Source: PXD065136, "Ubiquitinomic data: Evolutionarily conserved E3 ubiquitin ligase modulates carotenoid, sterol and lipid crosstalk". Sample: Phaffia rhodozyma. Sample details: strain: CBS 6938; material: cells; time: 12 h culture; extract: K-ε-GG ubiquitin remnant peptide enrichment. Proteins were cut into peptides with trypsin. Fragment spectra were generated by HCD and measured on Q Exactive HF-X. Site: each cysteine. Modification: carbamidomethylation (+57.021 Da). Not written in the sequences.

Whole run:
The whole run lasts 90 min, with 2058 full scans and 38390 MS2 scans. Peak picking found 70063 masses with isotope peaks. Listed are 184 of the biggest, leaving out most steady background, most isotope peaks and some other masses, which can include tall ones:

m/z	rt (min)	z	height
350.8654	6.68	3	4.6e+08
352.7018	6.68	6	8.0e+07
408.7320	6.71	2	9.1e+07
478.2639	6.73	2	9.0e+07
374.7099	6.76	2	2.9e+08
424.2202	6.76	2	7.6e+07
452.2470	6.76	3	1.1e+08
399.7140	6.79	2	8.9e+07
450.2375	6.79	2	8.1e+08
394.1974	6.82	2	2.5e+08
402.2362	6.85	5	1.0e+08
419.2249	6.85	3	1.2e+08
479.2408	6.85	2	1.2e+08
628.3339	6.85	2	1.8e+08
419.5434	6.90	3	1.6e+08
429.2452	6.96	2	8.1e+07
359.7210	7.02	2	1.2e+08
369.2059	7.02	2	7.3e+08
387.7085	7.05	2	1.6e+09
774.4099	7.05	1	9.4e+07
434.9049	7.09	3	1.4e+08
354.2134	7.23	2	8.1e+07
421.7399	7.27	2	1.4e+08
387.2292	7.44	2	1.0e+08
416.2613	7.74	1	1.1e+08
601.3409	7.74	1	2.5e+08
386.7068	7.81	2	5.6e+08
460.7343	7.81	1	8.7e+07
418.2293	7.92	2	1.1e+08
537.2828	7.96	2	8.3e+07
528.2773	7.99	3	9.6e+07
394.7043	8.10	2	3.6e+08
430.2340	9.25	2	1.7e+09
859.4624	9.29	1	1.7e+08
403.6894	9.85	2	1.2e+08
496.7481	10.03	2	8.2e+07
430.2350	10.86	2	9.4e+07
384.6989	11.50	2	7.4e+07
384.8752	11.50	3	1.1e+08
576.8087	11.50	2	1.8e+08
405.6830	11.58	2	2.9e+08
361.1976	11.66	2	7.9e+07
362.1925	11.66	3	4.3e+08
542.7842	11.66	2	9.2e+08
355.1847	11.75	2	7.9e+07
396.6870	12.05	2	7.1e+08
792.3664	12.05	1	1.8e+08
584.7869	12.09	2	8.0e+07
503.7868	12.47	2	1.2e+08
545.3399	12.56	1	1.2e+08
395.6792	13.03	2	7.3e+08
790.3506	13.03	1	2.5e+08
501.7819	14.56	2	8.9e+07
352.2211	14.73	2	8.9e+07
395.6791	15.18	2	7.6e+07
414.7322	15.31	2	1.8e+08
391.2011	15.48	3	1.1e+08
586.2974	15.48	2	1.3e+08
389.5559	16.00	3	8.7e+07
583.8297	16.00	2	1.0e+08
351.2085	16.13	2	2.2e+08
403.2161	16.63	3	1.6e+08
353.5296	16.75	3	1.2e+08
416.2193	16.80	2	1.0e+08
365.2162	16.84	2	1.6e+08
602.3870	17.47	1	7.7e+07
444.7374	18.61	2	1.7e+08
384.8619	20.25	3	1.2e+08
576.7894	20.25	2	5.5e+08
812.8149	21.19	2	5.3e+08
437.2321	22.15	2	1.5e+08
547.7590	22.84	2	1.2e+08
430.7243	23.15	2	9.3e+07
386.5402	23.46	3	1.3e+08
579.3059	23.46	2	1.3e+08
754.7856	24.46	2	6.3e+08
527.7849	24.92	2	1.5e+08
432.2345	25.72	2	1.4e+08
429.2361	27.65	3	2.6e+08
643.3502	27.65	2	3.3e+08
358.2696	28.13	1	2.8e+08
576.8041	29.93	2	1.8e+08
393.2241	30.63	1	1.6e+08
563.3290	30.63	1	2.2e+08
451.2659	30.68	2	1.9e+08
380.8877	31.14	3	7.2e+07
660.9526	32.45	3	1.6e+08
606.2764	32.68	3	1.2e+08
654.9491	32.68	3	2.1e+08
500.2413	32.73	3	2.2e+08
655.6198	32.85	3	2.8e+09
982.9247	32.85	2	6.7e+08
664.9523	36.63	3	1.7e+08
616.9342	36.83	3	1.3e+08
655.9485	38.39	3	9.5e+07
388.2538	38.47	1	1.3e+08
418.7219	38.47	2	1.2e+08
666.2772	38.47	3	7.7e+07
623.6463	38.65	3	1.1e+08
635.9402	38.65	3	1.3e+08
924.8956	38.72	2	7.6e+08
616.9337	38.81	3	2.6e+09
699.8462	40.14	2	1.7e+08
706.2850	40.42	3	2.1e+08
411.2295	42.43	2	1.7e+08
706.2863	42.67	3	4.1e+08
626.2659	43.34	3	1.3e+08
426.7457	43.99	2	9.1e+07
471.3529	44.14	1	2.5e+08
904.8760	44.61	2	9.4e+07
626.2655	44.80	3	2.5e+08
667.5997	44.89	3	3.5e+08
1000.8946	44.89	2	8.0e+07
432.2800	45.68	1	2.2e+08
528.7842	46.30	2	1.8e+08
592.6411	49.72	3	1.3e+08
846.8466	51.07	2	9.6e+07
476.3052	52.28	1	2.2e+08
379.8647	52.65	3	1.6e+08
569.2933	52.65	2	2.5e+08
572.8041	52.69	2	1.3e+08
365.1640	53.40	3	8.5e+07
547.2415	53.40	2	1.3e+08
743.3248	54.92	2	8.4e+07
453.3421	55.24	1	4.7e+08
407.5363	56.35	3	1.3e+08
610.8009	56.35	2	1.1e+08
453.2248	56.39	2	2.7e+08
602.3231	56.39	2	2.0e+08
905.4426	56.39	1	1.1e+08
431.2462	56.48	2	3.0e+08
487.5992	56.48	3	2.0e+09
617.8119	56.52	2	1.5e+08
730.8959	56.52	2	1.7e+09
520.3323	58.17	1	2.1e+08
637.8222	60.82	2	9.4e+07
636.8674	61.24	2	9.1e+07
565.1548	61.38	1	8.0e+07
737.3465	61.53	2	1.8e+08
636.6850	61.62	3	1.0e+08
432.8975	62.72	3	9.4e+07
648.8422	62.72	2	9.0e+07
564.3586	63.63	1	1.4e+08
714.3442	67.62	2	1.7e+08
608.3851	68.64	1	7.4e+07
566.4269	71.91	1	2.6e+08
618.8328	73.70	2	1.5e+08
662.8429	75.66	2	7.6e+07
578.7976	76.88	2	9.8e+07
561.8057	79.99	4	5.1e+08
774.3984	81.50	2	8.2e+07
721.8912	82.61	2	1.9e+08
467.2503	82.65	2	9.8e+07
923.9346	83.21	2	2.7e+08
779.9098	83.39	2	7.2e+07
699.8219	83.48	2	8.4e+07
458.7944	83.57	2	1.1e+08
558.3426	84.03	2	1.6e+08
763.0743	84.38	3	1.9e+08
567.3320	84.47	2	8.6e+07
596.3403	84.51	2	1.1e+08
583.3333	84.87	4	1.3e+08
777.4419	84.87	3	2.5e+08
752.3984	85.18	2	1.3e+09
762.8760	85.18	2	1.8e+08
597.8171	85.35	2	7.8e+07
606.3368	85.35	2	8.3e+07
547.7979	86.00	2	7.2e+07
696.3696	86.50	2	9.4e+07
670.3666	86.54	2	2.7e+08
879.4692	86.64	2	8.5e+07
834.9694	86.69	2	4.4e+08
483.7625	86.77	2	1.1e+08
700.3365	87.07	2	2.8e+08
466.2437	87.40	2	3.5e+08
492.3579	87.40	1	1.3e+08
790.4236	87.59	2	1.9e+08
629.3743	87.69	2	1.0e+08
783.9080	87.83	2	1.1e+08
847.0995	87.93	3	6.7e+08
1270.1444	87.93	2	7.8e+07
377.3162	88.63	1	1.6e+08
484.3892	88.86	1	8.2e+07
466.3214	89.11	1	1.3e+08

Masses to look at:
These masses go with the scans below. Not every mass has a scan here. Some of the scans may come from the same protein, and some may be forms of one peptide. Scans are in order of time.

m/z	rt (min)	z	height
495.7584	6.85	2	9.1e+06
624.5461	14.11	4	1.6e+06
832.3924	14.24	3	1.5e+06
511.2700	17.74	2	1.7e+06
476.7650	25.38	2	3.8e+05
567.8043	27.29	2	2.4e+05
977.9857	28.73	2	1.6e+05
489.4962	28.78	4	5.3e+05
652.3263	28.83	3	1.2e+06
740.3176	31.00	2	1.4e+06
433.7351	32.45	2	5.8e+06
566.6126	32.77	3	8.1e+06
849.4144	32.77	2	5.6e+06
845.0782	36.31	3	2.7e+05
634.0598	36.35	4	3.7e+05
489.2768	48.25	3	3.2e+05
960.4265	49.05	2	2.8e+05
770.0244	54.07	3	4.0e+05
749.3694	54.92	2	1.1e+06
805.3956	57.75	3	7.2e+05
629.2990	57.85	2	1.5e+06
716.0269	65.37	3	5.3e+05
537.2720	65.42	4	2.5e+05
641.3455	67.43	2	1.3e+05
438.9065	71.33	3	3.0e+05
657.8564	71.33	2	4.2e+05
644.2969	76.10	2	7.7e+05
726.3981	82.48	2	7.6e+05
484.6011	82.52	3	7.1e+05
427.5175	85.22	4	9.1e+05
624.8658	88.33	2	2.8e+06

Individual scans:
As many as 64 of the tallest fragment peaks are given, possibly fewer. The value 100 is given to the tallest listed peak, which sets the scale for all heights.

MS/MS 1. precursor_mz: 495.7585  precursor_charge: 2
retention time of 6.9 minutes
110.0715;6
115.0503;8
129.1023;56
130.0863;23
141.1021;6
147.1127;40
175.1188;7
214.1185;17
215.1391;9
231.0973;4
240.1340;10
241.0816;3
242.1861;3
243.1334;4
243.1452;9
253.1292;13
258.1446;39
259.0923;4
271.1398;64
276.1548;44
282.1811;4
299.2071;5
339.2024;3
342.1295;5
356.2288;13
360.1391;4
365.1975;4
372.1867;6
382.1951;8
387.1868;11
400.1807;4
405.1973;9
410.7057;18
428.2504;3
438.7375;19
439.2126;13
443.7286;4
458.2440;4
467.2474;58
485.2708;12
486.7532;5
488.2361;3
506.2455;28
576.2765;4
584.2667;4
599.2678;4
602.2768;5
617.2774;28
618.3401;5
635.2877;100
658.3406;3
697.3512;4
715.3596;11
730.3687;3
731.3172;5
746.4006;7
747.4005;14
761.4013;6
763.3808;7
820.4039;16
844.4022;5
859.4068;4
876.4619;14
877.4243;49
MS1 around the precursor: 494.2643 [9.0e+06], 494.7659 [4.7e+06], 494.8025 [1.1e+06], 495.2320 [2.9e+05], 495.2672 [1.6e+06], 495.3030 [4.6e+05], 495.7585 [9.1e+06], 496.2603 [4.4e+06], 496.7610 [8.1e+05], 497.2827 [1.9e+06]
Ion assignments:
- 147.1127: y(1) +K
- 276.1548: y(2) +E
- 405.1973: y(3) +E
- 506.2455: y(4) +T
- 635.2877: y(5) +E
- 877.4243: y(6) +K[GG]
- 439.2126: y(6)^2
- 356.2288: b(2) +LK[GG]
- 485.2708: b(3) +E
- 715.3596: b(5) +TE
- 844.4022: b(6) +E
- 129.1023: y(1)-18
- 130.0863: y(1)-17
- 258.1446: y(2)-18
- 387.1868: y(3)-18
- 488.2361: y(4)-18
- 617.2774: y(5)-18
- 859.4068: y(6)-18
- 339.2024: b(2)-17
- 697.3512: b(5)-18
- 486.7532: precursor-18^2
- 231.0973: int. ET
- 241.0816: int. EE-18
- 259.0923: int. EE
- 342.1295: int. ETE-18
- 360.1391: int. ETE
- 372.1867: int. K[GG]E
- 602.2768: int. K[GG]ETE
Match: LK[GG]ETEEK, probability 0.99
Protein: Inorganic phosphate transporter (A0A0F7SEH5, Phaffia rhodozyma)

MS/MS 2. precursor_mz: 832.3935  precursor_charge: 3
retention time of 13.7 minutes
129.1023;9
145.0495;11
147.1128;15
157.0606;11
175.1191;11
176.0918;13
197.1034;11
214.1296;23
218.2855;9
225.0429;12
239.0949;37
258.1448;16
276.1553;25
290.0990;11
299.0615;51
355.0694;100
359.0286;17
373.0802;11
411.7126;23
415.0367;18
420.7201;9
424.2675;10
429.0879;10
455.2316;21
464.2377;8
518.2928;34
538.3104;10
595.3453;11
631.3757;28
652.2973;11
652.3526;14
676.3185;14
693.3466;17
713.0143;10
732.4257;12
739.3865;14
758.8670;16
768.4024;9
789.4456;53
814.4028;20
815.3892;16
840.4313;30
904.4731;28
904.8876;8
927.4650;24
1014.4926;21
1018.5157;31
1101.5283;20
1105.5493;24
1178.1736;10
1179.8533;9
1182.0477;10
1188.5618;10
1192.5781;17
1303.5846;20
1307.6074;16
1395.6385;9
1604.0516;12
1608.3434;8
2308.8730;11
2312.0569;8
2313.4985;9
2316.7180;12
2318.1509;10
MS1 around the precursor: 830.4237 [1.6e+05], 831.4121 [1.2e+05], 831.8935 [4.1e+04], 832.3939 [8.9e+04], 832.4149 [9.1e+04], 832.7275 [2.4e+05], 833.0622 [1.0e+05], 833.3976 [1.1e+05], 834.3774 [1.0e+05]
Ion assignments:
- 147.1128: y(1) +K
- 276.1553: y(2) +E
- 518.2928: y(3) +K[GG]
- 631.3757: y(4) +L
- 732.4257: y(5) +T
- 789.4456: y(6) +G
- 904.4731: y(7) +D
- 1018.5157: y(8) +N
- 1105.5493: y(9) +S
- 1192.5781: y(10) +S
- 1307.6074: y(11) +D
- 214.1296: b(2) +GR
- 424.2675: b(4) +PI
- 538.3104: b(5) +N
- 652.3526: b(6) +N
- 739.3865: b(7) +S
- 840.4313: b(8) +T
- 420.7201: b(8)^2
- 927.4650: b(9) +S
- 464.2377: b(9)^2
- 1014.4926: b(10) +S
- 1101.5283: b(11) +S
- 1188.5618: b(12) +S
- 1303.5846: b(13) +D
- 652.2973: b(13)^2
- 129.1023: y(1)-18
- 258.1448: y(2)-18
- 197.1034: b(2)-17
- 411.7126: b(8)-18^2
- 455.2316: b(9)-18^2
- 290.0990: int. SSD
Match: GRPINNSTSSSSDSSNDGTLK[GG]EK, probability 0.99
Protein: Inorganic phosphate transporter (A0A0F7SEH5, Phaffia rhodozyma)

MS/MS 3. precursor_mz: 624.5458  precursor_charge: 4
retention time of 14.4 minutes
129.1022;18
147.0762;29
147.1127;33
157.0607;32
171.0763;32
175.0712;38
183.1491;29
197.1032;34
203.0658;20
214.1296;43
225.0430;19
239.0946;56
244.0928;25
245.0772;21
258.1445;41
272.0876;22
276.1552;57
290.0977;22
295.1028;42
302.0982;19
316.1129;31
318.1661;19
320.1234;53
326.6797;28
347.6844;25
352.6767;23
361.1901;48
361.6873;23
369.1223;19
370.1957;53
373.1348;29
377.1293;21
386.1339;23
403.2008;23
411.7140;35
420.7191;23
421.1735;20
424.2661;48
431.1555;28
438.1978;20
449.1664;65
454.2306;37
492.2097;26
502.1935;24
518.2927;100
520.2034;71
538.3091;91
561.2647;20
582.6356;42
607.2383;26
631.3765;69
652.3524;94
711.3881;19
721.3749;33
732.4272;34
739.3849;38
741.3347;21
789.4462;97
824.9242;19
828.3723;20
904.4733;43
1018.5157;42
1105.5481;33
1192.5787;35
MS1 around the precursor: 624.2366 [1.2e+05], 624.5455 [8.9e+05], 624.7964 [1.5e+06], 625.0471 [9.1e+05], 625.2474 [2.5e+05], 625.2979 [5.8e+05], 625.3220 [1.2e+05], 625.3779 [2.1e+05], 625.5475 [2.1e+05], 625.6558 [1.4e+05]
The same neutral mass as scan 2, at another charge. Shared peaks include scan 2's y(3), y(4), y(5), y(6), y(7), y(8), y(9) and y(10).
Ion assignments:
- 147.1127: y(1) +K
- 276.1552: y(2) +E
- 518.2927: y(3) +K[GG]
- 631.3765: y(4) +L
- 732.4272: y(5) +T
- 789.4462: y(6) +G
- 904.4733: y(7) +D
- 1018.5157: y(8) +N
- 1105.5481: y(9) +S
- 1192.5787: y(10) +S
- 741.3347: y(13)^2 +SSD
- 828.3723: y(15)^2 +SS
- 214.1296: b(2) +GR
- 424.2661: b(4) +PI
- 538.3091: b(5) +N
- 652.3524: b(6) +N
- 326.6797: b(6)^2
- 739.3849: b(7) +S
- 370.1957: b(7)^2
- 420.7191: b(8)^2 +T
- 129.1022: y(1)-18
- 258.1445: y(2)-18
- 197.1032: b(2)-17
- 318.1661: b(6)-17^2
- 721.3749: b(7)-18
- 361.1901: b(7)-18^2
- 411.7140: b(8)-18^2
- 711.3881: a(7)
- 147.0762: int. SS-28
- 157.0607: int. SS-18
- 175.0712: int. SS
- 203.0658: int. SD
- 272.0876: int. SSD-18
- 290.0977: int. SSD
- 377.1293: int. SSSD
Match: GRPINNSTSSSSDSSNDGTLK[GG]EK, probability 0.99
Protein: Inorganic phosphate transporter (A0A0F7SEH5, Phaffia rhodozyma)

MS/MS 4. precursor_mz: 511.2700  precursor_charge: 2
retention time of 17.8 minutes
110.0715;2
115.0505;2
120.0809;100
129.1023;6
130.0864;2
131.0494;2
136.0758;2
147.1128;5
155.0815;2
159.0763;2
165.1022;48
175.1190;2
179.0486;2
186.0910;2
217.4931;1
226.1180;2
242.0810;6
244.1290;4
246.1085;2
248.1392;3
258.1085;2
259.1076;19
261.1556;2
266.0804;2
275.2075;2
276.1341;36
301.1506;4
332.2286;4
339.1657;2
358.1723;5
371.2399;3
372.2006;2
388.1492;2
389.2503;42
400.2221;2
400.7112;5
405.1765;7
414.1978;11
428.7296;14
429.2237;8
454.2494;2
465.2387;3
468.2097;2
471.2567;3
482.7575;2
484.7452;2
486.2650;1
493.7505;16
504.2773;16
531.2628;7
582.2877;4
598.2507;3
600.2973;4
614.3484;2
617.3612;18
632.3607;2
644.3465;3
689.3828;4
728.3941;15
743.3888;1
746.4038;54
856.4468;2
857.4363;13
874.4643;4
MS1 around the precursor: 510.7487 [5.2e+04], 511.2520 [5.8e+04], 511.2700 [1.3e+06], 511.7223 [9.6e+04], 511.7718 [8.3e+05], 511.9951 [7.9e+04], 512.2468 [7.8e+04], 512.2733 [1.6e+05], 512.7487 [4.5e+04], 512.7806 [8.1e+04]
Ion assignments:
- 147.1128: y(1) +K
- 389.2503: y(2) +K[GG]
- 504.2773: y(3) +D
- 617.3612: y(4) +L
- 746.4038: y(5) +E
- 874.4643: y(6) +Q
- 276.1341: b(2) +FQ
- 405.1765: b(3) +E
- 129.1023: y(1)-18
- 130.0864: y(1)-17
- 371.2399: y(2)-18
- 486.2650: y(3)-18
- 728.3941: y(5)-18
- 856.4468: y(6)-18
- 857.4363: y(6)-17
- 428.7296: y(6)-18^2
- 429.2237: y(6)-17^2
- 259.1076: b(2)-17
- 388.1492: b(3)-17
- 248.1392: a(2)
- 258.1085: int. QE
- 358.1723: int. DK[GG]
- 471.2567: int. LDK[GG]
- 600.2973: int. ELDK[GG]
- 120.0809: immonium F
Match: FQELDK[GG]K, probability 0.98
Protein: Inorganic phosphate transporter (A0A0F7SEH5, Phaffia rhodozyma)

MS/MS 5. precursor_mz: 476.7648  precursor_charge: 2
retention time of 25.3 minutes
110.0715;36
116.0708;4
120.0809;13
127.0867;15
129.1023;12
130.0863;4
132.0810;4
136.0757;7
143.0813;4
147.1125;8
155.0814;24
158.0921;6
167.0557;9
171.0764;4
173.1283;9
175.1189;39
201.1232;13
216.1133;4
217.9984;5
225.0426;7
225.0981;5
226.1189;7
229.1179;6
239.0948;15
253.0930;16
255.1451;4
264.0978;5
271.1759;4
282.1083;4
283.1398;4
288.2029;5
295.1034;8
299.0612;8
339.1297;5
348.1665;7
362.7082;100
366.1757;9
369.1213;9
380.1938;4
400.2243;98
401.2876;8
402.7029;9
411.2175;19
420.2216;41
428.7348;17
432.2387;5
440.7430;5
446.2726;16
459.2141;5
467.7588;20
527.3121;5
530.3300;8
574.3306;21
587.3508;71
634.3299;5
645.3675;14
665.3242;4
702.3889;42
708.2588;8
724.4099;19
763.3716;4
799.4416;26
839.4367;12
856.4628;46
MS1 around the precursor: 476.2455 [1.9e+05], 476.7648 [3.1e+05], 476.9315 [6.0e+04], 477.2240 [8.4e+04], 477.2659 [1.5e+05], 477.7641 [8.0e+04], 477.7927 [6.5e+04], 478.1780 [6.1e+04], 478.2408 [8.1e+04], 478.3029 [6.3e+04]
Ion assignments:
- 175.1189: y(1) +R
- 288.2029: y(2) +I
- 401.2876: y(3) +L
- 530.3300: y(4) +E
- 587.3508: y(5) +G
- 724.4099: y(6) +H
- 362.7082: y(6)^2
- 839.4367: y(7) +D
- 420.2216: y(7)^2
- 229.1179: b(2) +ID
- 366.1757: b(3) +H
- 665.3242: b(6) +GEL
- 158.0921: y(1)-17
- 271.1759: y(2)-17
- 411.2175: y(7)-18^2
- 348.1665: b(3)-18
- 201.1232: a(2)
- 467.7588: precursor-18^2
- 225.0981: int. DH-28
- 253.0930: int. DH
- 110.0715: immonium H
Match: IDHGELIR, probability 0.99
Protein: Phosphotransferase (A0A0F7SS58, Phaffia rhodozyma)

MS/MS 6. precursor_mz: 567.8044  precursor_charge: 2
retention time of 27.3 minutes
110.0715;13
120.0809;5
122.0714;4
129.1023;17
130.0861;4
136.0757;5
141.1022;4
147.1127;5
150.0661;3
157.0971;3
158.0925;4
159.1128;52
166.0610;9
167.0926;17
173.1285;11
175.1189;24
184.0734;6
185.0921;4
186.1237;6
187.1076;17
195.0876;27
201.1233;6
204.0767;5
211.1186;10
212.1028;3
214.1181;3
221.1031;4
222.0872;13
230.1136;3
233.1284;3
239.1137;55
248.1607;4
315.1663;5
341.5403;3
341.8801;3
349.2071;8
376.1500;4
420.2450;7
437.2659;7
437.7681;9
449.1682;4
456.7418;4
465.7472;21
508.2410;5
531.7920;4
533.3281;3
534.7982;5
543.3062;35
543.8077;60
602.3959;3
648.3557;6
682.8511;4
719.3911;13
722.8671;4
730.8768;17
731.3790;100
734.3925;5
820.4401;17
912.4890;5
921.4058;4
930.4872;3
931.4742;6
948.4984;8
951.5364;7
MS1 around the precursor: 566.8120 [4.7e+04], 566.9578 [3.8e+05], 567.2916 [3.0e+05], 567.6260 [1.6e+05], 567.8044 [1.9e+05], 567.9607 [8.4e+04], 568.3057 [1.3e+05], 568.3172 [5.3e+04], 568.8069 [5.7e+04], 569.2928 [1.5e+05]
Ion assignments: nothing assigned
Match: no peptide assigned

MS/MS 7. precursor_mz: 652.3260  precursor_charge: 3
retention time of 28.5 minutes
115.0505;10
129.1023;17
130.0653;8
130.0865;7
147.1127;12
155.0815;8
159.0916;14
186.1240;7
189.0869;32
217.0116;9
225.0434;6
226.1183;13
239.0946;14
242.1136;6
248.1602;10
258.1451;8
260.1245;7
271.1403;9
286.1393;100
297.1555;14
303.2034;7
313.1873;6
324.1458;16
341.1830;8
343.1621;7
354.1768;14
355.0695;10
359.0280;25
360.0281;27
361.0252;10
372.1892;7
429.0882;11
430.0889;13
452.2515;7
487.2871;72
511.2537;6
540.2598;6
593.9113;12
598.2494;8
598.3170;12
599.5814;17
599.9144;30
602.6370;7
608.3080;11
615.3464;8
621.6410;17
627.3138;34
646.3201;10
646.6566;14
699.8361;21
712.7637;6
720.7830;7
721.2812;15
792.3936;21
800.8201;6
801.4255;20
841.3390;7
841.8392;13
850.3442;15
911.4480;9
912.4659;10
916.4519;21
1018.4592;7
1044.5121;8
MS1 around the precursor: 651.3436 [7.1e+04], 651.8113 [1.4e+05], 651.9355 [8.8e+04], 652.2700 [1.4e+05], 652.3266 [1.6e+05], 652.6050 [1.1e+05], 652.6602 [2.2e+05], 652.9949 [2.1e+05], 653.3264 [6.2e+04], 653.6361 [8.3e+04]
Ion assignments:
- 147.1127: y(1) +K
- 303.2034: y(3) +GV
- 487.2871: y(5) +PS
- 615.3464: y(6) +Q
- 801.4255: y(7) +W
- 916.4519: y(8) +D
- 1044.5121: y(9) +Q
- 699.8361: y(12)^2 +PQE
- 792.3936: y(14)^2 +GK
- 372.1892: b(2) +EK[GG]
- 129.1023: y(1)-18
- 130.0865: y(1)-17
- 598.3170: y(6)-17
- 354.1768: b(2)-18
- 511.2537: b(8)-18^2
- 646.3201: precursor-18^3
- 646.6566: precursor-17^3
- 242.1136: int. PSG
- 341.1830: int. PSGV
- 598.2494: int. PQEQD
- 159.0916: immonium W
Match: EK[GG]GKPQEQDWQPSGVK, probability 0.98
Protein: Inorganic phosphate transporter (A0A0F7SEH5, Phaffia rhodozyma)

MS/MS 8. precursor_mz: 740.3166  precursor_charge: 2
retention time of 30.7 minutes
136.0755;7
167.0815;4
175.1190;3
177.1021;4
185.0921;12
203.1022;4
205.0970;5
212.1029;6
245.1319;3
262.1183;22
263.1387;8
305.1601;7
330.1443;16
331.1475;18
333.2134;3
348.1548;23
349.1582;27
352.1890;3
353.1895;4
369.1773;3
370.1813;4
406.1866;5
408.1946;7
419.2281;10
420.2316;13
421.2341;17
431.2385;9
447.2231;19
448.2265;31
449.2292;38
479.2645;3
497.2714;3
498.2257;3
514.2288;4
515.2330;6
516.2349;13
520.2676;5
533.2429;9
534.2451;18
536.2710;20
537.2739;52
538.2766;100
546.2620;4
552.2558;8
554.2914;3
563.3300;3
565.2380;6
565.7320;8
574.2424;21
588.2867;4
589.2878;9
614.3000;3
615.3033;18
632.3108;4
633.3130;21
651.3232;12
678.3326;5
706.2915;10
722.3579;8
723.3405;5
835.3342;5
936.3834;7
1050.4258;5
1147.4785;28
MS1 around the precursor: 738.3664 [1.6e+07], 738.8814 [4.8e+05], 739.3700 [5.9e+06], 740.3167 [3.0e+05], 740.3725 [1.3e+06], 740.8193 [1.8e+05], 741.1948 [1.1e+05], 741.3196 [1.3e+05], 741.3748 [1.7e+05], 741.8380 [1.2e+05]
Ion assignments:
- 175.1190: y(1) +R
- 406.1866: y(3) +CA
- 706.2915: y(6) +GQD
- 835.3342: y(7) +E
- 936.3834: y(8) +T
- 1050.4258: y(9) +N
- 1147.4785: y(10) +P
- 574.2424: y(10)^2
- 205.0970: b(2) +GF
- 262.1183: b(3) +G
- 565.2380: y(10)-18^2
- 565.7320: y(10)-17^2
- 177.1021: a(2)
Match: GFGAPNTEGQDCAR, probability 0.95
Protein: Phosphotransferase (A0A0F7SS58, Phaffia rhodozyma)

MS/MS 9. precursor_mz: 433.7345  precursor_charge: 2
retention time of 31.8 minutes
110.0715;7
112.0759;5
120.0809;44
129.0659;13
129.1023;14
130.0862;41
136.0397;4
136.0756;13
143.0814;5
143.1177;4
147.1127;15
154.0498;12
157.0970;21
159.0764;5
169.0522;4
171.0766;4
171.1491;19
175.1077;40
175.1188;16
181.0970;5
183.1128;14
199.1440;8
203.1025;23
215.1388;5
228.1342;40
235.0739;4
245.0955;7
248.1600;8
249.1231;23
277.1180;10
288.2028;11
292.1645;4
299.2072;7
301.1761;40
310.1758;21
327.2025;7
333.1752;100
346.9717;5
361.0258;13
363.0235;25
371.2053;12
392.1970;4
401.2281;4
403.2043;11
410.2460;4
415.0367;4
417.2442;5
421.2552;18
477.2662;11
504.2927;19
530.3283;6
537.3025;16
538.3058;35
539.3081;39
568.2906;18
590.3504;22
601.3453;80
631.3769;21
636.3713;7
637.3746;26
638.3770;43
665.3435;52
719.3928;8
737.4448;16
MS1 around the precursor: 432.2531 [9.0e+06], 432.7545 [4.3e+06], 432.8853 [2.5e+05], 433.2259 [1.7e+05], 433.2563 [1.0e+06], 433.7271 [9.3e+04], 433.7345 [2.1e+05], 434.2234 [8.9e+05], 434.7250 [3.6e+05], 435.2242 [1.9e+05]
Ion assignments:
- 147.1127: y(1) +K
- 248.1600: y(2) +T
- 477.2662: y(4) +TQ
- 590.3504: y(5) +I
- 719.3928: y(6) +E
- 277.1180: b(2) +FE
- 129.1023: y(1)-18
- 130.0862: y(1)-17
- 249.1231: a(2)
- 120.0809: immonium F
Match: FEITQTK, probability 0.99
Protein: Phosphotransferase (A0A0F7SS58, Phaffia rhodozyma)
Looks chimeric with: GAVVGAVYK (2+), giving b(2) 129.0659, b(3) 228.1342, y(2) 310.1758, b(4) 327.2025, y(5) 537.3025, y(6) 636.3713

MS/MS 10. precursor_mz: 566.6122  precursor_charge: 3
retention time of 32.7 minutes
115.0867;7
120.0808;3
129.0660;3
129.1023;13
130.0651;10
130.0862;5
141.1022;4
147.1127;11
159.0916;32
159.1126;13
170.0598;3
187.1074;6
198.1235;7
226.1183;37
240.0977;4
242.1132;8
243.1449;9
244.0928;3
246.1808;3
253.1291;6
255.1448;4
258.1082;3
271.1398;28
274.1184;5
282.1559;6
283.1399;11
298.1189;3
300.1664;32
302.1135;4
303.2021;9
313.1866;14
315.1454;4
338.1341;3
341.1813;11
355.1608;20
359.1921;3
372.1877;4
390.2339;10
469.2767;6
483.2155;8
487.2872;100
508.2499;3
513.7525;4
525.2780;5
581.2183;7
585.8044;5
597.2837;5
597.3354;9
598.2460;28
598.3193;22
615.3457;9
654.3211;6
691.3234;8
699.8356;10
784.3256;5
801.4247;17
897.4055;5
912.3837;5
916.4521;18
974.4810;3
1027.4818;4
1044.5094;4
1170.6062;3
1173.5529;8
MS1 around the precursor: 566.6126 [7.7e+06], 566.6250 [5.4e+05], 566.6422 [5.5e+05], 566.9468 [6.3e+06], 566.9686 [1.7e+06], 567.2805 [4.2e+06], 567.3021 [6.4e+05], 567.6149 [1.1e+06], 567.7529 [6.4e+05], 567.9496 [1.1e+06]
Against scan 7, the neutral mass is about 257.14 Da lighter. The peaks in common include scan 7's y(1), y(3), y(5), y(6), y(7), y(8), y(9) and y(12)^2.
Ion assignments:
- 147.1127: y(1) +K
- 246.1808: y(2) +V
- 303.2021: y(3) +G
- 390.2339: y(4) +S
- 487.2872: y(5) +P
- 615.3457: y(6) +Q
- 801.4247: y(7) +W
- 916.4521: y(8) +D
- 1044.5094: y(9) +Q
- 1173.5529: y(10) +E
- 699.8356: y(12)^2 +PQ
- 300.1664: b(2) +GK[GG]
- 525.2780: b(4) +PQ
- 654.3211: b(5) +E
- 897.4055: b(7) +QD
- 129.1023: y(1)-18
- 130.0862: y(1)-17
- 187.1074: y(4)-17^2
- 469.2767: y(5)-18
- 597.3354: y(6)-18
- 598.3193: y(6)-17
- 1027.4818: y(9)-17
- 513.7525: y(9)-18^2
- 691.3234: y(12)-17^2
- 282.1559: b(2)-18
- 283.1399: b(2)-17
- 508.2499: b(4)-17
- 198.1235: int. PQ-28
- 226.1183: int. PQ
- 240.0977: int. QE-18
- 242.1132: int. PSG
- 244.0928: int. QD
- 258.1082: int. QE
- 274.1184: int. DW-28
- 302.1135: int. DW
- 315.1454: int. WQ
- 341.1813: int. PSGV
- 355.1608: int. PQE
- 598.2460: int. PQEQD
- 784.3256: int. PQEQDW
- 159.0916: immonium W
Match: GK[GG]PQEQDWQPSGVK, probability 0.99
Protein: Inorganic phosphate transporter (A0A0F7SEH5, Phaffia rhodozyma)

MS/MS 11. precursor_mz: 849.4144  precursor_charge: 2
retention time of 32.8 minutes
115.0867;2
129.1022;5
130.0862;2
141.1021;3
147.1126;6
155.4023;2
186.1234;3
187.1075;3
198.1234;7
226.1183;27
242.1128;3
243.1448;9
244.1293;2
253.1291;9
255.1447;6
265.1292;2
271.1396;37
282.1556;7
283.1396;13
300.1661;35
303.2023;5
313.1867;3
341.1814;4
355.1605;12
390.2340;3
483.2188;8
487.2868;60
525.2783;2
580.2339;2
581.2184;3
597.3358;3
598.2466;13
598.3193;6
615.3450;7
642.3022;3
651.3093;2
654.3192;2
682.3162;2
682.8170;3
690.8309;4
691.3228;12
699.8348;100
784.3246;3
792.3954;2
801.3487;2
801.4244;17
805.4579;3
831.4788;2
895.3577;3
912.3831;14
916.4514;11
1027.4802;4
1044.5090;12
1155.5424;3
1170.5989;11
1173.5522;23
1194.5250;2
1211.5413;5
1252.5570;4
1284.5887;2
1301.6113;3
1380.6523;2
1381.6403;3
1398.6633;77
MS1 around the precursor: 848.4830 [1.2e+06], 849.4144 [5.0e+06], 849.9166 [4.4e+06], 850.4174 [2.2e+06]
The same neutral mass as scan 10, at another charge and at about the same time. Recurring here: that scan's y(4), y(5), y(6), y(7), y(8), y(9), y(10) and y(12)^2.
Ion assignments:
- 147.1126: y(1) +K
- 303.2023: y(3) +GV
- 390.2340: y(4) +S
- 487.2868: y(5) +P
- 615.3450: y(6) +Q
- 801.4244: y(7) +W
- 916.4514: y(8) +D
- 1044.5090: y(9) +Q
- 1173.5522: y(10) +E
- 1301.6113: y(11) +Q
- 651.3093: y(11)^2
- 1398.6633: y(12) +P
- 699.8348: y(12)^2
- 300.1661: b(2) +GK[GG]
- 525.2783: b(4) +PQ
- 654.3192: b(5) +E
- 1211.5413: b(9)
- 129.1022: y(1)-18
- 130.0862: y(1)-17
- 597.3358: y(6)-18
- 598.3193: y(6)-17
- 1027.4802: y(9)-17
- 1155.5424: y(10)-18
- 1284.5887: y(11)-17
- 642.3022: y(11)-18^2
- 1380.6523: y(12)-18
- 1381.6403: y(12)-17
- 690.8309: y(12)-18^2
- 691.3228: y(12)-17^2
- 282.1556: b(2)-18
- 283.1396: b(2)-17
- 1194.5250: b(9)-17
- 198.1234: int. PQ-28
- 226.1183: int. PQ
- 242.1128: int. PSG
- 244.1293: int. SGV
- 341.1814: int. PSGV
- 355.1605: int. PQE
- 483.2188: int. PQEQ
- 598.2466: int. PQEQD
- 784.3246: int. PQEQDW
Match: GK[GG]PQEQDWQPSGVK, probability 0.99
Protein: Inorganic phosphate transporter (A0A0F7SEH5, Phaffia rhodozyma)

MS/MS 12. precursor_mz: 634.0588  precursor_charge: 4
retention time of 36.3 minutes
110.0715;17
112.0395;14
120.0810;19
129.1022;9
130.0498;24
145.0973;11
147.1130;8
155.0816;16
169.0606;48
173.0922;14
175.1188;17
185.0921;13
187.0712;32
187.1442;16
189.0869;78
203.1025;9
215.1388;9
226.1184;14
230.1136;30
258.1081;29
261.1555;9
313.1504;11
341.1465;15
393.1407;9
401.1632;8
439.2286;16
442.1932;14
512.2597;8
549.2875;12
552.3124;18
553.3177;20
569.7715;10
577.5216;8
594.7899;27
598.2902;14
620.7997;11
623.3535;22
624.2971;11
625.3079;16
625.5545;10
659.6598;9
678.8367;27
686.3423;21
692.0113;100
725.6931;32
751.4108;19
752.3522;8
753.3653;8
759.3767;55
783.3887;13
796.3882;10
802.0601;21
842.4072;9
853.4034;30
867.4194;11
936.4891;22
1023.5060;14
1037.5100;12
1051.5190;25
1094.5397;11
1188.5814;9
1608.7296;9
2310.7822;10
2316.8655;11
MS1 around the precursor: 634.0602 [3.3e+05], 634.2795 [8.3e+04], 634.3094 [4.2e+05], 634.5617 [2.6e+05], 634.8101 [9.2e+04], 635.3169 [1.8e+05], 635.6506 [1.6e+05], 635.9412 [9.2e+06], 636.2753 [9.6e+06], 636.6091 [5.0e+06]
Ion assignments:
- 175.1188: y(1) +R
- 439.2286: y(3) +YT
- 552.3124: y(4) +L
- 623.3535: y(5) +A
- 751.4108: y(6) +Q
- 936.4891: y(8) +GQ
- 1051.5190: y(9) +D
- 1188.5814: y(10) +H
- 594.7899: y(10)^2
- 678.8367: y(12)^2 +PA
- 842.4072: y(15)^2 +PTE
- 659.6598: y(17)^3 +HR
- 1037.5100: y(18)^2 +P
- 692.0113: y(18)^3
- 725.6931: y(19)^3 +T
- 759.3767: y(20)^3 +T
- 802.0601: y(22)^3 +GA
- 130.0498: b(1) +[Acetyl]-S
- 187.0712: b(2) +G
- 258.1081: b(3) +A
- 169.0606: b(2)-18
- 341.1465: b(4)-18
- 442.1932: b(5)-18
- 230.1136: a(3)
- 145.0973: int. AT-28
- 155.0816: int. AT-18
- 173.0922: int. AT
- 185.0921: int. TT-18
- 203.1025: int. TT
- 110.0715: immonium H
Match: [Acetyl]-SGATTPHRPTEPAHDGQQALYTR, probability 0.99
Protein: Phosphotransferase (A0A0F7SS58, Phaffia rhodozyma)

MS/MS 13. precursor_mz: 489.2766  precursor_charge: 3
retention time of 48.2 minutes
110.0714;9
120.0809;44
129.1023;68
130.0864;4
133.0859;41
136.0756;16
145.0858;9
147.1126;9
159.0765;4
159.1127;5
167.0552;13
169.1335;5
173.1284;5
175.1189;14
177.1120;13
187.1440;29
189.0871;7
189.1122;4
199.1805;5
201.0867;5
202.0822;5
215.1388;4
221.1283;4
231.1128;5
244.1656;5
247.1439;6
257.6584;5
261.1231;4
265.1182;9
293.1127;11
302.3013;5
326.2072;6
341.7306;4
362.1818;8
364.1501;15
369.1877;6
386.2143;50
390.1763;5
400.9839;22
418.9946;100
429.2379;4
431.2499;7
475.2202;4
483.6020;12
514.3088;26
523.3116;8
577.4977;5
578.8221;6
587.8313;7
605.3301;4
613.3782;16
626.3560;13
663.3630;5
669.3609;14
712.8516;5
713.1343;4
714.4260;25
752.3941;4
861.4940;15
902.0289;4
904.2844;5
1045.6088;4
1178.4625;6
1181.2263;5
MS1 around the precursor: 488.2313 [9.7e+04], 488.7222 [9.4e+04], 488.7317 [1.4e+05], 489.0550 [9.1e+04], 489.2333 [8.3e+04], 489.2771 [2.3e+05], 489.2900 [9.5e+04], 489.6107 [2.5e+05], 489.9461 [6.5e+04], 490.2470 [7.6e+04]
Ion assignments:
- 175.1189: y(1) +R
- 145.0858: y(2)^2 +N
- 386.2143: y(3) +P
- 514.3088: y(4) +K
- 257.6584: y(4)^2
- 613.3782: y(5) +V
- 714.4260: y(6) +T
- 861.4940: y(7) +F
- 431.2499: y(7)^2
- 1045.6088: y(9) +AL
- 523.3116: y(9)^2
- 587.8313: y(10)^2 +E
- 669.3609: y(11)^2 +Y
- 605.3301: b(5)
- 752.3941: b(6) +F
- 369.1877: y(3)-17
- 578.8221: y(10)-18^2
- 475.2202: b(4)-17
- 483.6020: precursor-17^3
- 364.1501: int. YEA
- 120.0809: immonium F
- 136.0756: immonium Y
Match: KYEALFTVKPNR, probability 0.99
Protein: Phosphotransferase (A0A0F7SS58, Phaffia rhodozyma)

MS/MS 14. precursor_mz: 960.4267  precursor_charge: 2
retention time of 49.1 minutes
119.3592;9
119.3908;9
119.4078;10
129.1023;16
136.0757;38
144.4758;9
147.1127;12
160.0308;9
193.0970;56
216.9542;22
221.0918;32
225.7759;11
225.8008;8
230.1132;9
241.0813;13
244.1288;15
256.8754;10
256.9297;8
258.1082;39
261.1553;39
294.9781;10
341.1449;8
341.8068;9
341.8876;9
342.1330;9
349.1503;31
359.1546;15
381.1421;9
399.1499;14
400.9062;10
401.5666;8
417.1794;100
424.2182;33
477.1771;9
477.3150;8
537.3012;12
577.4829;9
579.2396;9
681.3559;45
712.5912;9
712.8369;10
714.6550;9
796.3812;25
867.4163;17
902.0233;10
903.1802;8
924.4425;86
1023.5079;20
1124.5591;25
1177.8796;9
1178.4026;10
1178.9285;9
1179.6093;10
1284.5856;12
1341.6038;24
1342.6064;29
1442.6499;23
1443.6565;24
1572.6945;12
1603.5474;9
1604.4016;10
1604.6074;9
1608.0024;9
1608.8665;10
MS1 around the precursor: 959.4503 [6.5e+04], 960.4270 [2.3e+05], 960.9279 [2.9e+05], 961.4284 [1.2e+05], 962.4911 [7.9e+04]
Ion assignments:
- 147.1127: y(1) +K
- 261.1553: y(2) +N
- 424.2182: y(3) +Y
- 537.3012: y(4) +L
- 681.3559: y(6) +GS
- 796.3812: y(7) +D
- 867.4163: y(8) +A
- 924.4425: y(9) +G
- 1023.5079: y(10) +V
- 1124.5591: y(11) +T
- 1284.5856: y(12) +C
- 1341.6038: y(13) +G
- 1442.6499: y(14) +T
- 221.0918: b(2) +GY
- 349.1503: b(3) +Q
- 579.2396: b(5) +ET
- 129.1023: y(1)-18
- 244.1288: y(2)-17
- 193.0970: a(2)
- 230.1132: int. QE-28
- 258.1082: int. QE
- 341.1449: int. QET-18
- 359.1546: int. QET
- 136.0757: immonium Y
- 1342.6064: y(13) isotope
- 1443.6565: y(14) isotope
Match: GYQETGCTVGADGSLYNK, probability 0.99
Protein: Phosphotransferase (A0A0F7SS58, Phaffia rhodozyma)

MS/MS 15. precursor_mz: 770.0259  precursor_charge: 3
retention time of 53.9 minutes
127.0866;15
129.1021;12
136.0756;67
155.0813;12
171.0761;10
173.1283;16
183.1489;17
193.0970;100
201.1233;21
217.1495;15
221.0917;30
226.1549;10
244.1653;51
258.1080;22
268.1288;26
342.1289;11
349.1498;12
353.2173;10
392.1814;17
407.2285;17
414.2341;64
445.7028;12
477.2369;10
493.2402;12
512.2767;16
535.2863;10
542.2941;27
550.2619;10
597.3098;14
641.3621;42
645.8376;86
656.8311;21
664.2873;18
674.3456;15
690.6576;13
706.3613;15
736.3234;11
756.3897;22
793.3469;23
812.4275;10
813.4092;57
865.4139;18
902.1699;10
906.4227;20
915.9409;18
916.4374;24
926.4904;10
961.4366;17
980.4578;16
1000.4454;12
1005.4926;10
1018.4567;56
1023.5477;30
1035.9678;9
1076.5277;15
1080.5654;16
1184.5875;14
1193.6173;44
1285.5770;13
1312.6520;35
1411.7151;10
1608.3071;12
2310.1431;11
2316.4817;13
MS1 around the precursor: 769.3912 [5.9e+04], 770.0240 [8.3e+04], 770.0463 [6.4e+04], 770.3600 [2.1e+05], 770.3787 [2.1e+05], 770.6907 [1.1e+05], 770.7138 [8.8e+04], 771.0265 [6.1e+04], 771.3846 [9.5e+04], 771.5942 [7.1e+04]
Against scan 14, the neutral mass is about 388.22 Da heavier. Recurring here: scan 14's b(2) and b(3). Moved by the same mass: that scan's y(3) to 812.4275 (y(6) here), y(7) to 1184.5875 (y(10) here), y(9) to 1312.6520 (y(12) here), y(10) to 1411.7151 (y(13) here).
Ion assignments:
- 244.1653: y(2) +PK
- 407.2285: y(3) +Y
- 812.4275: y(6) +YNK
- 535.2863: y(9)^2 +GSL
- 1184.5875: y(10) +D
- 1312.6520: y(12) +GA
- 656.8311: y(12)^2
- 1411.7151: y(13) +V
- 706.3613: y(13)^2
- 865.4139: y(16)^2 +GCT
- 915.9409: y(17)^2 +T
- 980.4578: y(18)^2 +E
- 221.0917: b(2) +GY
- 349.1498: b(3) +Q
- 129.1021: y(1)-18
- 226.1549: y(2)-18
- 1035.9678: y(19)-17^2
- 193.0970: a(2)
- 136.0756: immonium Y
- 916.4374: y(17)^2 isotope
Match: GYQETGCTVGADGSLYNKYPK, probability 0.99
Protein: Phosphotransferase (A0A0F7SS58, Phaffia rhodozyma)

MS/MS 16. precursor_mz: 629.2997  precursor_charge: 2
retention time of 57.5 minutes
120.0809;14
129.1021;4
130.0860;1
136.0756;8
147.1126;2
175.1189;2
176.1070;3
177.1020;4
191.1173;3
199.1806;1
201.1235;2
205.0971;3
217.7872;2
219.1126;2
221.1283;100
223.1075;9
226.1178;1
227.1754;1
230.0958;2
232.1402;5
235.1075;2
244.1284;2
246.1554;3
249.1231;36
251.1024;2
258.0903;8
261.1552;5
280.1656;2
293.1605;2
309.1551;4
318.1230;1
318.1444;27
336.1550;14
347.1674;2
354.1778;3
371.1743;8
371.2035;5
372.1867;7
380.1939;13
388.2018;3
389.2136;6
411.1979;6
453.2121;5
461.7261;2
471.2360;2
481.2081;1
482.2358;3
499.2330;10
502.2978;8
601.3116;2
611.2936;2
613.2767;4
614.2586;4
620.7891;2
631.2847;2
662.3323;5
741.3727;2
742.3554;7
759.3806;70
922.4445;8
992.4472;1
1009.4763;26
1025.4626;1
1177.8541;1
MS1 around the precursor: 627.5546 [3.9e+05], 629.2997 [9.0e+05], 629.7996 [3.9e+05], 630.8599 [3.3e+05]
Ion assignments:
- 147.1126: y(1) +K
- 261.1552: y(2) +N
- 389.2136: y(3) +Q
- 502.2978: y(4) +L
- 662.3323: y(5) +C
- 759.3806: y(6) +P
- 380.1939: y(6)^2
- 922.4445: y(7) +Y
- 461.7261: y(7)^2
- 1009.4763: y(8) +S
- 249.1231: b(2) +TF
- 336.1550: b(3) +S
- 129.1021: y(1)-18
- 130.0860: y(1)-17
- 244.1284: y(2)-17
- 371.2035: y(3)-18
- 372.1867: y(3)-17
- 742.3554: y(6)-17
- 453.2121: y(7)-17^2
- 992.4472: y(8)-17
- 318.1444: b(3)-18
- 481.2081: b(4)-18
- 221.1283: a(2)
- 620.7891: precursor-17^2
- 223.1075: int. SY-28
- 230.0958: int. PC-28
- 235.1075: int. FS
- 251.1024: int. SY
- 258.0903: int. PC
- 371.1743: int. PCL
- 499.2330: int. PCLQ
- 613.2767: int. PCLQN
- 120.0809: immonium F
- 136.0756: immonium Y
Match: TFSYPCLQNK, probability 0.99
Protein: Phosphotransferase (A0A0F7SS58, Phaffia rhodozyma)

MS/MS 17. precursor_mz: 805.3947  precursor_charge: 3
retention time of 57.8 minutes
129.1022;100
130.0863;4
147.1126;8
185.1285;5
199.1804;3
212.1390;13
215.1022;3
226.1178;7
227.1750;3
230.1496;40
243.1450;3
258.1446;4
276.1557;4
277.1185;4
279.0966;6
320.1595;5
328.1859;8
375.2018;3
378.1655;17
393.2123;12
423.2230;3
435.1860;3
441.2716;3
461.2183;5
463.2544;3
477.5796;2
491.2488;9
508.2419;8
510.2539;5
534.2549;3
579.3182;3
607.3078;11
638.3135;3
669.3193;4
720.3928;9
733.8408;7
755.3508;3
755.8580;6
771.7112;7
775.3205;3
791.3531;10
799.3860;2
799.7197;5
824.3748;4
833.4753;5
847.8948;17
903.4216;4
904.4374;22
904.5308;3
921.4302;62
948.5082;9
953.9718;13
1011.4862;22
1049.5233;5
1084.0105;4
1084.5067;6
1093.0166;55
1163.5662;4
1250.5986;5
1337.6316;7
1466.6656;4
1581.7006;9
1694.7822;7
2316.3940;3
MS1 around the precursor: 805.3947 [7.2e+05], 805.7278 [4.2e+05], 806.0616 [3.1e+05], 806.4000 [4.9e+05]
Ion assignments:
- 147.1126: y(1) +K
- 276.1557: y(2) +E
- 423.2230: y(3) +F
- 510.2539: y(4) +S
- 638.3135: y(5) +Q
- 824.3748: y(7) +GE
- 921.4302: y(8) +P
- 461.2183: y(8)^2
- 1049.5233: y(9) +K
- 1163.5662: y(10) +N
- 1250.5986: y(11) +S
- 1337.6316: y(12) +S
- 669.3193: y(12)^2
- 1466.6656: y(13) +E
- 733.8408: y(13)^2
- 1581.7006: y(14) +D
- 791.3531: y(14)^2
- 1694.7822: y(15) +I
- 847.8948: y(15)^2
- 904.4374: y(16)^2 +I
- 953.9718: y(17)^2 +V
- 1011.4862: y(18)^2 +D
- 1093.0166: y(19)^2 +Y
- 771.7112: y(20)^3 +K
- 230.1496: b(2) +TK
- 393.2123: b(3) +Y
- 508.2419: b(4) +D
- 607.3078: b(5) +V
- 720.3928: b(6) +I
- 833.4753: b(7) +I
- 948.5082: b(8) +D
- 129.1022: y(1)-18
- 130.0863: y(1)-17
- 258.1446: y(2)-18
- 903.4216: y(8)-18
- 1084.0105: y(19)-18^2
- 1084.5067: y(19)-17^2
- 212.1390: b(2)-18
- 375.2018: b(3)-18
- 799.3860: precursor-18^3
- 799.7197: precursor-17^3
- 199.1804: int. II-28
- 215.1022: int. DV
- 227.1750: int. II
- 243.1450: int. NK
- 277.1185: int. FE
- 279.0966: int. YD
- 328.1859: int. DVI
- 378.1655: int. YDV
- 441.2716: int. DVII
- 491.2488: int. YDVI
Match: TKYDVIIDESSNKPGEQSFEK, probability 0.99
Protein: Phosphotransferase (A0A0F7SS58, Phaffia rhodozyma)

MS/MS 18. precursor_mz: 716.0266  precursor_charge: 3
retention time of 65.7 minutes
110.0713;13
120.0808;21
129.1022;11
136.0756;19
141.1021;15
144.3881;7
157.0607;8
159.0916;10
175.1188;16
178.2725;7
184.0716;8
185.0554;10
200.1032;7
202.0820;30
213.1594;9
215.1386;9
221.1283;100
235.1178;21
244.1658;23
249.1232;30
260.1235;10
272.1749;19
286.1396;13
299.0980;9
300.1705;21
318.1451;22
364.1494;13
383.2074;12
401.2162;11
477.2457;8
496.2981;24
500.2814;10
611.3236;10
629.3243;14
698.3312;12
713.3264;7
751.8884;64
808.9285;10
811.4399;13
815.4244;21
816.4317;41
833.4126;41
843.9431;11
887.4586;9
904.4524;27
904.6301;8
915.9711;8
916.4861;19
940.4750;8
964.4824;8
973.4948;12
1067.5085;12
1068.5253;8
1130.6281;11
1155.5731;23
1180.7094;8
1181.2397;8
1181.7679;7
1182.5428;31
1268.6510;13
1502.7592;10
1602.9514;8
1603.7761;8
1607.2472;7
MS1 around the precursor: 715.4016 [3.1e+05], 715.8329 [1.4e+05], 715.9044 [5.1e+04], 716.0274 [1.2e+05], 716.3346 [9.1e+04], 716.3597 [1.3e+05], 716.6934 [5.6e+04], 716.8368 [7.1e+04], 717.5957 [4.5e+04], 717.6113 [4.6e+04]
Ion assignments:
- 175.1188: y(1) +R
- 496.2981: y(4) +AHL
- 611.3236: y(5) +D
- 811.4399: y(7) +SI
- 940.4750: y(8) +E
- 1068.5253: y(9) +Q
- 1155.5731: y(10) +S
- 1268.6510: y(11) +L
- 1502.7592: y(13) +PH
- 751.8884: y(13)^2
- 843.9431: y(15)^2 +AL
- 887.4586: y(16)^2 +S
- 915.9711: y(17)^2 +G
- 202.0820: b(2) +SN
- 964.4824: y(18)-17^2
- 184.0716: b(2)-18
- 185.0554: b(2)-17
- 299.0980: b(3)-17
- 973.4948: b(10)-18
- 110.0713: immonium H
Match: SNNGSALPHLSQESIDAHLR, probability 0.99
Protein: Phosphotransferase (A0A0F7SS58, Phaffia rhodozyma)

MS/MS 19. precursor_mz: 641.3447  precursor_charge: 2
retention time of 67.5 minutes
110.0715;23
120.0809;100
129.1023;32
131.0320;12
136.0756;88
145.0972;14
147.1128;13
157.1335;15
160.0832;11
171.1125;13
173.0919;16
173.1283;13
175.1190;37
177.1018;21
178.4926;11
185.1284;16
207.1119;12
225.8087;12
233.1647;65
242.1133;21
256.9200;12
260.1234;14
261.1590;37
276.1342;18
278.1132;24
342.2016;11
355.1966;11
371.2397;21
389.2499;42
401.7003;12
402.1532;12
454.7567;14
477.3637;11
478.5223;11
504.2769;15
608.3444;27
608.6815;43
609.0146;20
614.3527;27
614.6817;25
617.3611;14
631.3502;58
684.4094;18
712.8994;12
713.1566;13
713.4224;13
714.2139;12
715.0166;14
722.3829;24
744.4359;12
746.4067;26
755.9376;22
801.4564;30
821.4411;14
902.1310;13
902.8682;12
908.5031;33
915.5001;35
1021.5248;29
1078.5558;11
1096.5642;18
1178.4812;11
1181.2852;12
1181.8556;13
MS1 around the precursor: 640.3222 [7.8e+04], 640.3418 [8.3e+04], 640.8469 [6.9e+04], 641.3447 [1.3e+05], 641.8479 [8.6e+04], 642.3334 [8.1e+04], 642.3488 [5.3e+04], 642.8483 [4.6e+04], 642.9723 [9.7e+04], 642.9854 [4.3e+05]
Compared with scan 4, the neutral mass is about 260.15 Da heavier. Shared peaks include scan 4's y(1), y(2), y(3), y(4) and y(5).
Ion assignments:
- 147.1128: y(1) +K
- 389.2499: y(2) +K[GG]
- 504.2769: y(3) +D
- 617.3611: y(4) +L
- 746.4067: y(5) +E
- 1021.5248: y(7) +FQ
- 261.1590: b(2) +LF
- 129.1023: y(1)-18
- 371.2397: y(2)-18
- 233.1647: a(2)
- 120.0809: immonium F
Match: LFFQELDK[GG]K, probability 0.99
Protein: Inorganic phosphate transporter (A0A0F7SEH5, Phaffia rhodozyma)

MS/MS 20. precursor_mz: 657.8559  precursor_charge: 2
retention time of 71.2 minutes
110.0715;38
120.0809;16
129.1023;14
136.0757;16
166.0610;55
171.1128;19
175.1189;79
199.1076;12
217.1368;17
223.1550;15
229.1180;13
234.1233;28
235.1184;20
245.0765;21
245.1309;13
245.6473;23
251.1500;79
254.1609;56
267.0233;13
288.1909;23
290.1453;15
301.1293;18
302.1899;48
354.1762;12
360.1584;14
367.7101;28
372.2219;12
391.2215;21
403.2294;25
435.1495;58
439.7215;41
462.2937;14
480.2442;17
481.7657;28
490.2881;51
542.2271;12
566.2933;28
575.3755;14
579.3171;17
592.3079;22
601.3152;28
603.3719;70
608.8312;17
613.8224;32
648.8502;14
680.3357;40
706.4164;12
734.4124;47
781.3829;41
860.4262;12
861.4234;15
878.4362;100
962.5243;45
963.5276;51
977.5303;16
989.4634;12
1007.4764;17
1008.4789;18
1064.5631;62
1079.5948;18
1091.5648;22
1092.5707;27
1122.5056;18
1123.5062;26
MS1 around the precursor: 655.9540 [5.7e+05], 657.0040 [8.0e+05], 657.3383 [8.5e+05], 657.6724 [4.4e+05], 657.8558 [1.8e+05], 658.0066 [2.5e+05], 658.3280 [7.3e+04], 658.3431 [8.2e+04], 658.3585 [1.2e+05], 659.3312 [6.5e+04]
Ion assignments:
- 480.2442: y(4)
- 579.3171: y(5) +V
- 977.5303: y(9)
- 1064.5631: y(10) +S
- 601.3152: y(11)^2 +H
- 251.1500: b(2) +IH
- 129.1023: y(1)-18
- 592.3079: y(11)-18^2
- 223.1550: a(2)
- 648.8502: precursor-18^2
- 110.0715: immonium H
- 120.0809: immonium F
Match: IHSALVDVFGEK, probability 0.90
Protein: Phosphotransferase (A0A0F7SS58, Phaffia rhodozyma)
Looks chimeric with: RPHVIMLDEPTNYLDR (3+), giving y(1) 175.1189, b(2) 254.1609, y(2) 290.1453, b(3) 391.2215, y(3) 403.2294, b(4) 490.2881, y(4) 566.2933, b(5) 603.3719, y(5) 680.3357, b(6) 734.4124, y(6) 781.3829, y(7) 878.4362, b(8) 962.5243, y(8) 1007.4764, b(9) 1091.5648, y(9) 1122.5056

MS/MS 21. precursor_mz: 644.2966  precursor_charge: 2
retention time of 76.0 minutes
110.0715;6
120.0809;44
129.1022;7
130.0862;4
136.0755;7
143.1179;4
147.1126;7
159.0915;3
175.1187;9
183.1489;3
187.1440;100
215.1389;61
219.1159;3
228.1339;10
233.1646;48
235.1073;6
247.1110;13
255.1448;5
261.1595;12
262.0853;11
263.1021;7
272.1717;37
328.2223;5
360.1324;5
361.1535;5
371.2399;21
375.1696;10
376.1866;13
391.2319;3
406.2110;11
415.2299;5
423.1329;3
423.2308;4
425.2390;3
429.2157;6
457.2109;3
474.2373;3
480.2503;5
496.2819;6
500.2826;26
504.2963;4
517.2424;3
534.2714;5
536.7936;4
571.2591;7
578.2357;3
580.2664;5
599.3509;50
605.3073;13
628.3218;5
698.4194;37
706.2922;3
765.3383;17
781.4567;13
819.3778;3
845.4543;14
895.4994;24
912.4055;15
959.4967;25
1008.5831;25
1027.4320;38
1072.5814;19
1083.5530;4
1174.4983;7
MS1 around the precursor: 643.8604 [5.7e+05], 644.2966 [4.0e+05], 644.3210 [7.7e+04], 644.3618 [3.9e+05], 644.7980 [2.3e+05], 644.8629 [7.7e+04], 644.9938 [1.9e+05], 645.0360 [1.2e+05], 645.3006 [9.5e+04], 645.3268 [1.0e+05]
Ion assignments:
- 147.1126: y(1) +K
- 406.2110: y(3) +CV
- 534.2714: y(4) +Q
- 605.3073: y(5) +A
- 765.3383: y(6) +C
- 912.4055: y(7) +F
- 1027.4320: y(8) +D
- 1174.4983: y(9) +F
- 261.1595: b(2) +LF
- 376.1866: b(3) +D
- 129.1022: y(1)-18
- 130.0862: y(1)-17
- 517.2424: y(4)-17
- 233.1646: a(2)
- 360.1324: int. CAQ
- 423.1329: int. DFC
- 120.0809: immonium F
Match: LFDFCAQCVK, probability 0.99
Protein: Phosphotransferase (A0A0F7SS58, Phaffia rhodozyma)

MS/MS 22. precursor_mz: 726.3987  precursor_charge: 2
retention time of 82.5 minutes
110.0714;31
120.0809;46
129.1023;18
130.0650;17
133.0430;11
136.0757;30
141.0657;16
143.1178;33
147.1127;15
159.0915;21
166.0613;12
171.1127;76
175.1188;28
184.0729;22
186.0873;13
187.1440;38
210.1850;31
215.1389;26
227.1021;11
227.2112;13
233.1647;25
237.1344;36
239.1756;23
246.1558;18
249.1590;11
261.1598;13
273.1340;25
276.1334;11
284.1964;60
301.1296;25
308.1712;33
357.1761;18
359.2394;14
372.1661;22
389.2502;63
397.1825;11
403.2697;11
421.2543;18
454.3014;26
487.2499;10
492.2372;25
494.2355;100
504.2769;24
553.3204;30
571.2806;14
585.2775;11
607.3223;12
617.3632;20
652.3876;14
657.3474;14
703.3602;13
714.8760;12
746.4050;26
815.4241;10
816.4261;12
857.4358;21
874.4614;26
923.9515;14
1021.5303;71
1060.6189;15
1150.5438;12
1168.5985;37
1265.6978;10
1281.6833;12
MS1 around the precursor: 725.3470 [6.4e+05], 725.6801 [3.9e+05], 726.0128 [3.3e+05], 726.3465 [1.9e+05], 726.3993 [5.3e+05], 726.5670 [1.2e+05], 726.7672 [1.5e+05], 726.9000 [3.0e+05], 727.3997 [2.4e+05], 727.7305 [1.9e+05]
Against scan 19, this peptide measures about 170.11 Da heavier. Recurring here: that scan's y(1), y(2), y(3), y(4), y(5) and y(7).
Ion assignments:
- 147.1127: y(1) +K
- 389.2502: y(2) +K[GG]
- 504.2769: y(3) +D
- 617.3632: y(4) +L
- 746.4050: y(5) +E
- 874.4614: y(6) +Q
- 1021.5303: y(7) +F
- 1168.5985: y(8) +F
- 1281.6833: y(9) +L
- 171.1127: b(2) +VA
- 284.1964: b(3) +L
- 129.1023: y(1)-18
- 487.2499: y(3)-17
- 857.4358: y(6)-17
- 143.1178: a(2)
- 120.0809: immonium F
Match: VALFFQELDK[GG]K, probability 0.98
Protein: Inorganic phosphate transporter (A0A0F7SEH5, Phaffia rhodozyma)

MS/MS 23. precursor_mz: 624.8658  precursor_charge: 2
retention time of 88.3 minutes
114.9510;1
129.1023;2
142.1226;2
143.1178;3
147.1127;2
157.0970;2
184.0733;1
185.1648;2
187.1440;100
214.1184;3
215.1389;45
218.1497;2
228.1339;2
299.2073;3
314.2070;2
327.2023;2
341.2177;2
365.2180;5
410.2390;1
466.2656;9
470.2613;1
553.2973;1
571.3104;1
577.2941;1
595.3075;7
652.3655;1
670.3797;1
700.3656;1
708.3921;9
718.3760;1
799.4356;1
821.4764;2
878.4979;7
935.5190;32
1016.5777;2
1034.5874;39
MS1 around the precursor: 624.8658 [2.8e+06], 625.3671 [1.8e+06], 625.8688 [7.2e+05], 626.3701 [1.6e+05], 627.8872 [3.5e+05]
Ion assignments:
- 147.1127: y(1) +K
- 218.1497: y(2) +A
- 365.2180: y(3) +F
- 466.2656: y(4) +T
- 595.3075: y(5) +E
- 708.3921: y(6) +L
- 821.4764: y(7) +L
- 878.4979: y(8) +G
- 935.5190: y(9) +G
- 1034.5874: y(10) +V
- 215.1389: b(2) +TI
- 314.2070: b(3) +V
- 129.1023: y(1)-18
- 577.2941: y(5)-18
- 1016.5777: y(10)-18
- 410.2390: b(5)-18
- 187.1440: a(2)
- 157.0970: int. VG
- 214.1184: int. VGG
- 228.1339: int. GGL
- 327.2023: int. IVGG
- 341.2177: int. GGLL
Match: TIVGGLLETFAK, probability 0.99
Protein: Phosphotransferase (A0A0F7SS58, Phaffia rhodozyma)

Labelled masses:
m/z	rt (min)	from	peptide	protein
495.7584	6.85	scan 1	LK[GG]ETEEK	Inorganic phosphate transporter (A0A0F7SEH5)
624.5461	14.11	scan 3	GRPINNSTSSSSDSSNDGTLK[GG]EK	Inorganic phosphate transporter (A0A0F7SEH5)
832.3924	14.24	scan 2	GRPINNSTSSSSDSSNDGTLK[GG]EK	Inorganic phosphate transporter (A0A0F7SEH5)
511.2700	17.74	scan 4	FQELDK[GG]K	Inorganic phosphate transporter (A0A0F7SEH5)
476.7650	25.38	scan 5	IDHGELIR	Phosphotransferase (A0A0F7SS58)
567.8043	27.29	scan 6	unassigned	-
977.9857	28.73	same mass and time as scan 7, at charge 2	EK[GG]GKPQEQDWQPSGVK	Inorganic phosphate transporter (A0A0F7SEH5)
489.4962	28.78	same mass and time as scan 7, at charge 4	EK[GG]GKPQEQDWQPSGVK	Inorganic phosphate transporter (A0A0F7SEH5)
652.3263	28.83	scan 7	EK[GG]GKPQEQDWQPSGVK	Inorganic phosphate transporter (A0A0F7SEH5)
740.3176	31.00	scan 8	GFGAPNTEGQDCAR	Phosphotransferase (A0A0F7SS58)
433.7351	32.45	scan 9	FEITQTK	Phosphotransferase (A0A0F7SS58)
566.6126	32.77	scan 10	GK[GG]PQEQDWQPSGVK	Inorganic phosphate transporter (A0A0F7SEH5)
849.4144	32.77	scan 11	GK[GG]PQEQDWQPSGVK	Inorganic phosphate transporter (A0A0F7SEH5)
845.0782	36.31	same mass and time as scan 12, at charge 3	[Acetyl]-SGATTPHRPTEPAHDGQQALYTR	Phosphotransferase (A0A0F7SS58)
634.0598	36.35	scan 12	[Acetyl]-SGATTPHRPTEPAHDGQQALYTR	Phosphotransferase (A0A0F7SS58)
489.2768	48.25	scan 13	KYEALFTVKPNR	Phosphotransferase (A0A0F7SS58)
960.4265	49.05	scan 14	GYQETGCTVGADGSLYNK	Phosphotransferase (A0A0F7SS58)
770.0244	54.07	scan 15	GYQETGCTVGADGSLYNKYPK	Phosphotransferase (A0A0F7SS58)
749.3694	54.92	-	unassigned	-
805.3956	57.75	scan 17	TKYDVIIDESSNKPGEQSFEK	Phosphotransferase (A0A0F7SS58)
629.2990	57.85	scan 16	TFSYPCLQNK	Phosphotransferase (A0A0F7SS58)
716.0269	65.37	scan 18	SNNGSALPHLSQESIDAHLR	Phosphotransferase (A0A0F7SS58)
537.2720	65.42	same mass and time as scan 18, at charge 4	SNNGSALPHLSQESIDAHLR	Phosphotransferase (A0A0F7SS58)
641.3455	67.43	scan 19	LFFQELDK[GG]K	Inorganic phosphate transporter (A0A0F7SEH5)
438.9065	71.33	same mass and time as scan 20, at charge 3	IHSALVDVFGEK	Phosphotransferase (A0A0F7SS58)
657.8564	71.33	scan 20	IHSALVDVFGEK	Phosphotransferase (A0A0F7SS58)
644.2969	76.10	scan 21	LFDFCAQCVK	Phosphotransferase (A0A0F7SS58)
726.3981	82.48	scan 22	VALFFQELDK[GG]K	Inorganic phosphate transporter (A0A0F7SEH5)
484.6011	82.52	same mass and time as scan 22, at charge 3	VALFFQELDK[GG]K	Inorganic phosphate transporter (A0A0F7SEH5)
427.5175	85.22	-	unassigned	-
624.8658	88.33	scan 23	TIVGGLLETFAK	Phosphotransferase (A0A0F7SS58)

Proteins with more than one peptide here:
- Scans 1, 2, 3, 4, 7, 10, 11, 19 and 22: 7 peptides of Inorganic phosphate transporter (A0A0F7SEH5, Phaffia rhodozyma). These scans cover residues 33-69, 666-676 and 694-700 of its 712 residues.
- Scans 5, 8, 9, 12, 13, 14, 15, 16, 17, 18, 20, 21 and 23: 13 peptides of Phosphotransferase (A0A0F7SS58, Phaffia rhodozyma). These scans cover residues 2-56, 59-70, 121-127, 142-151, 173-190, 194-207, 298-318, 423-443 and 448-459 of its 495 residues.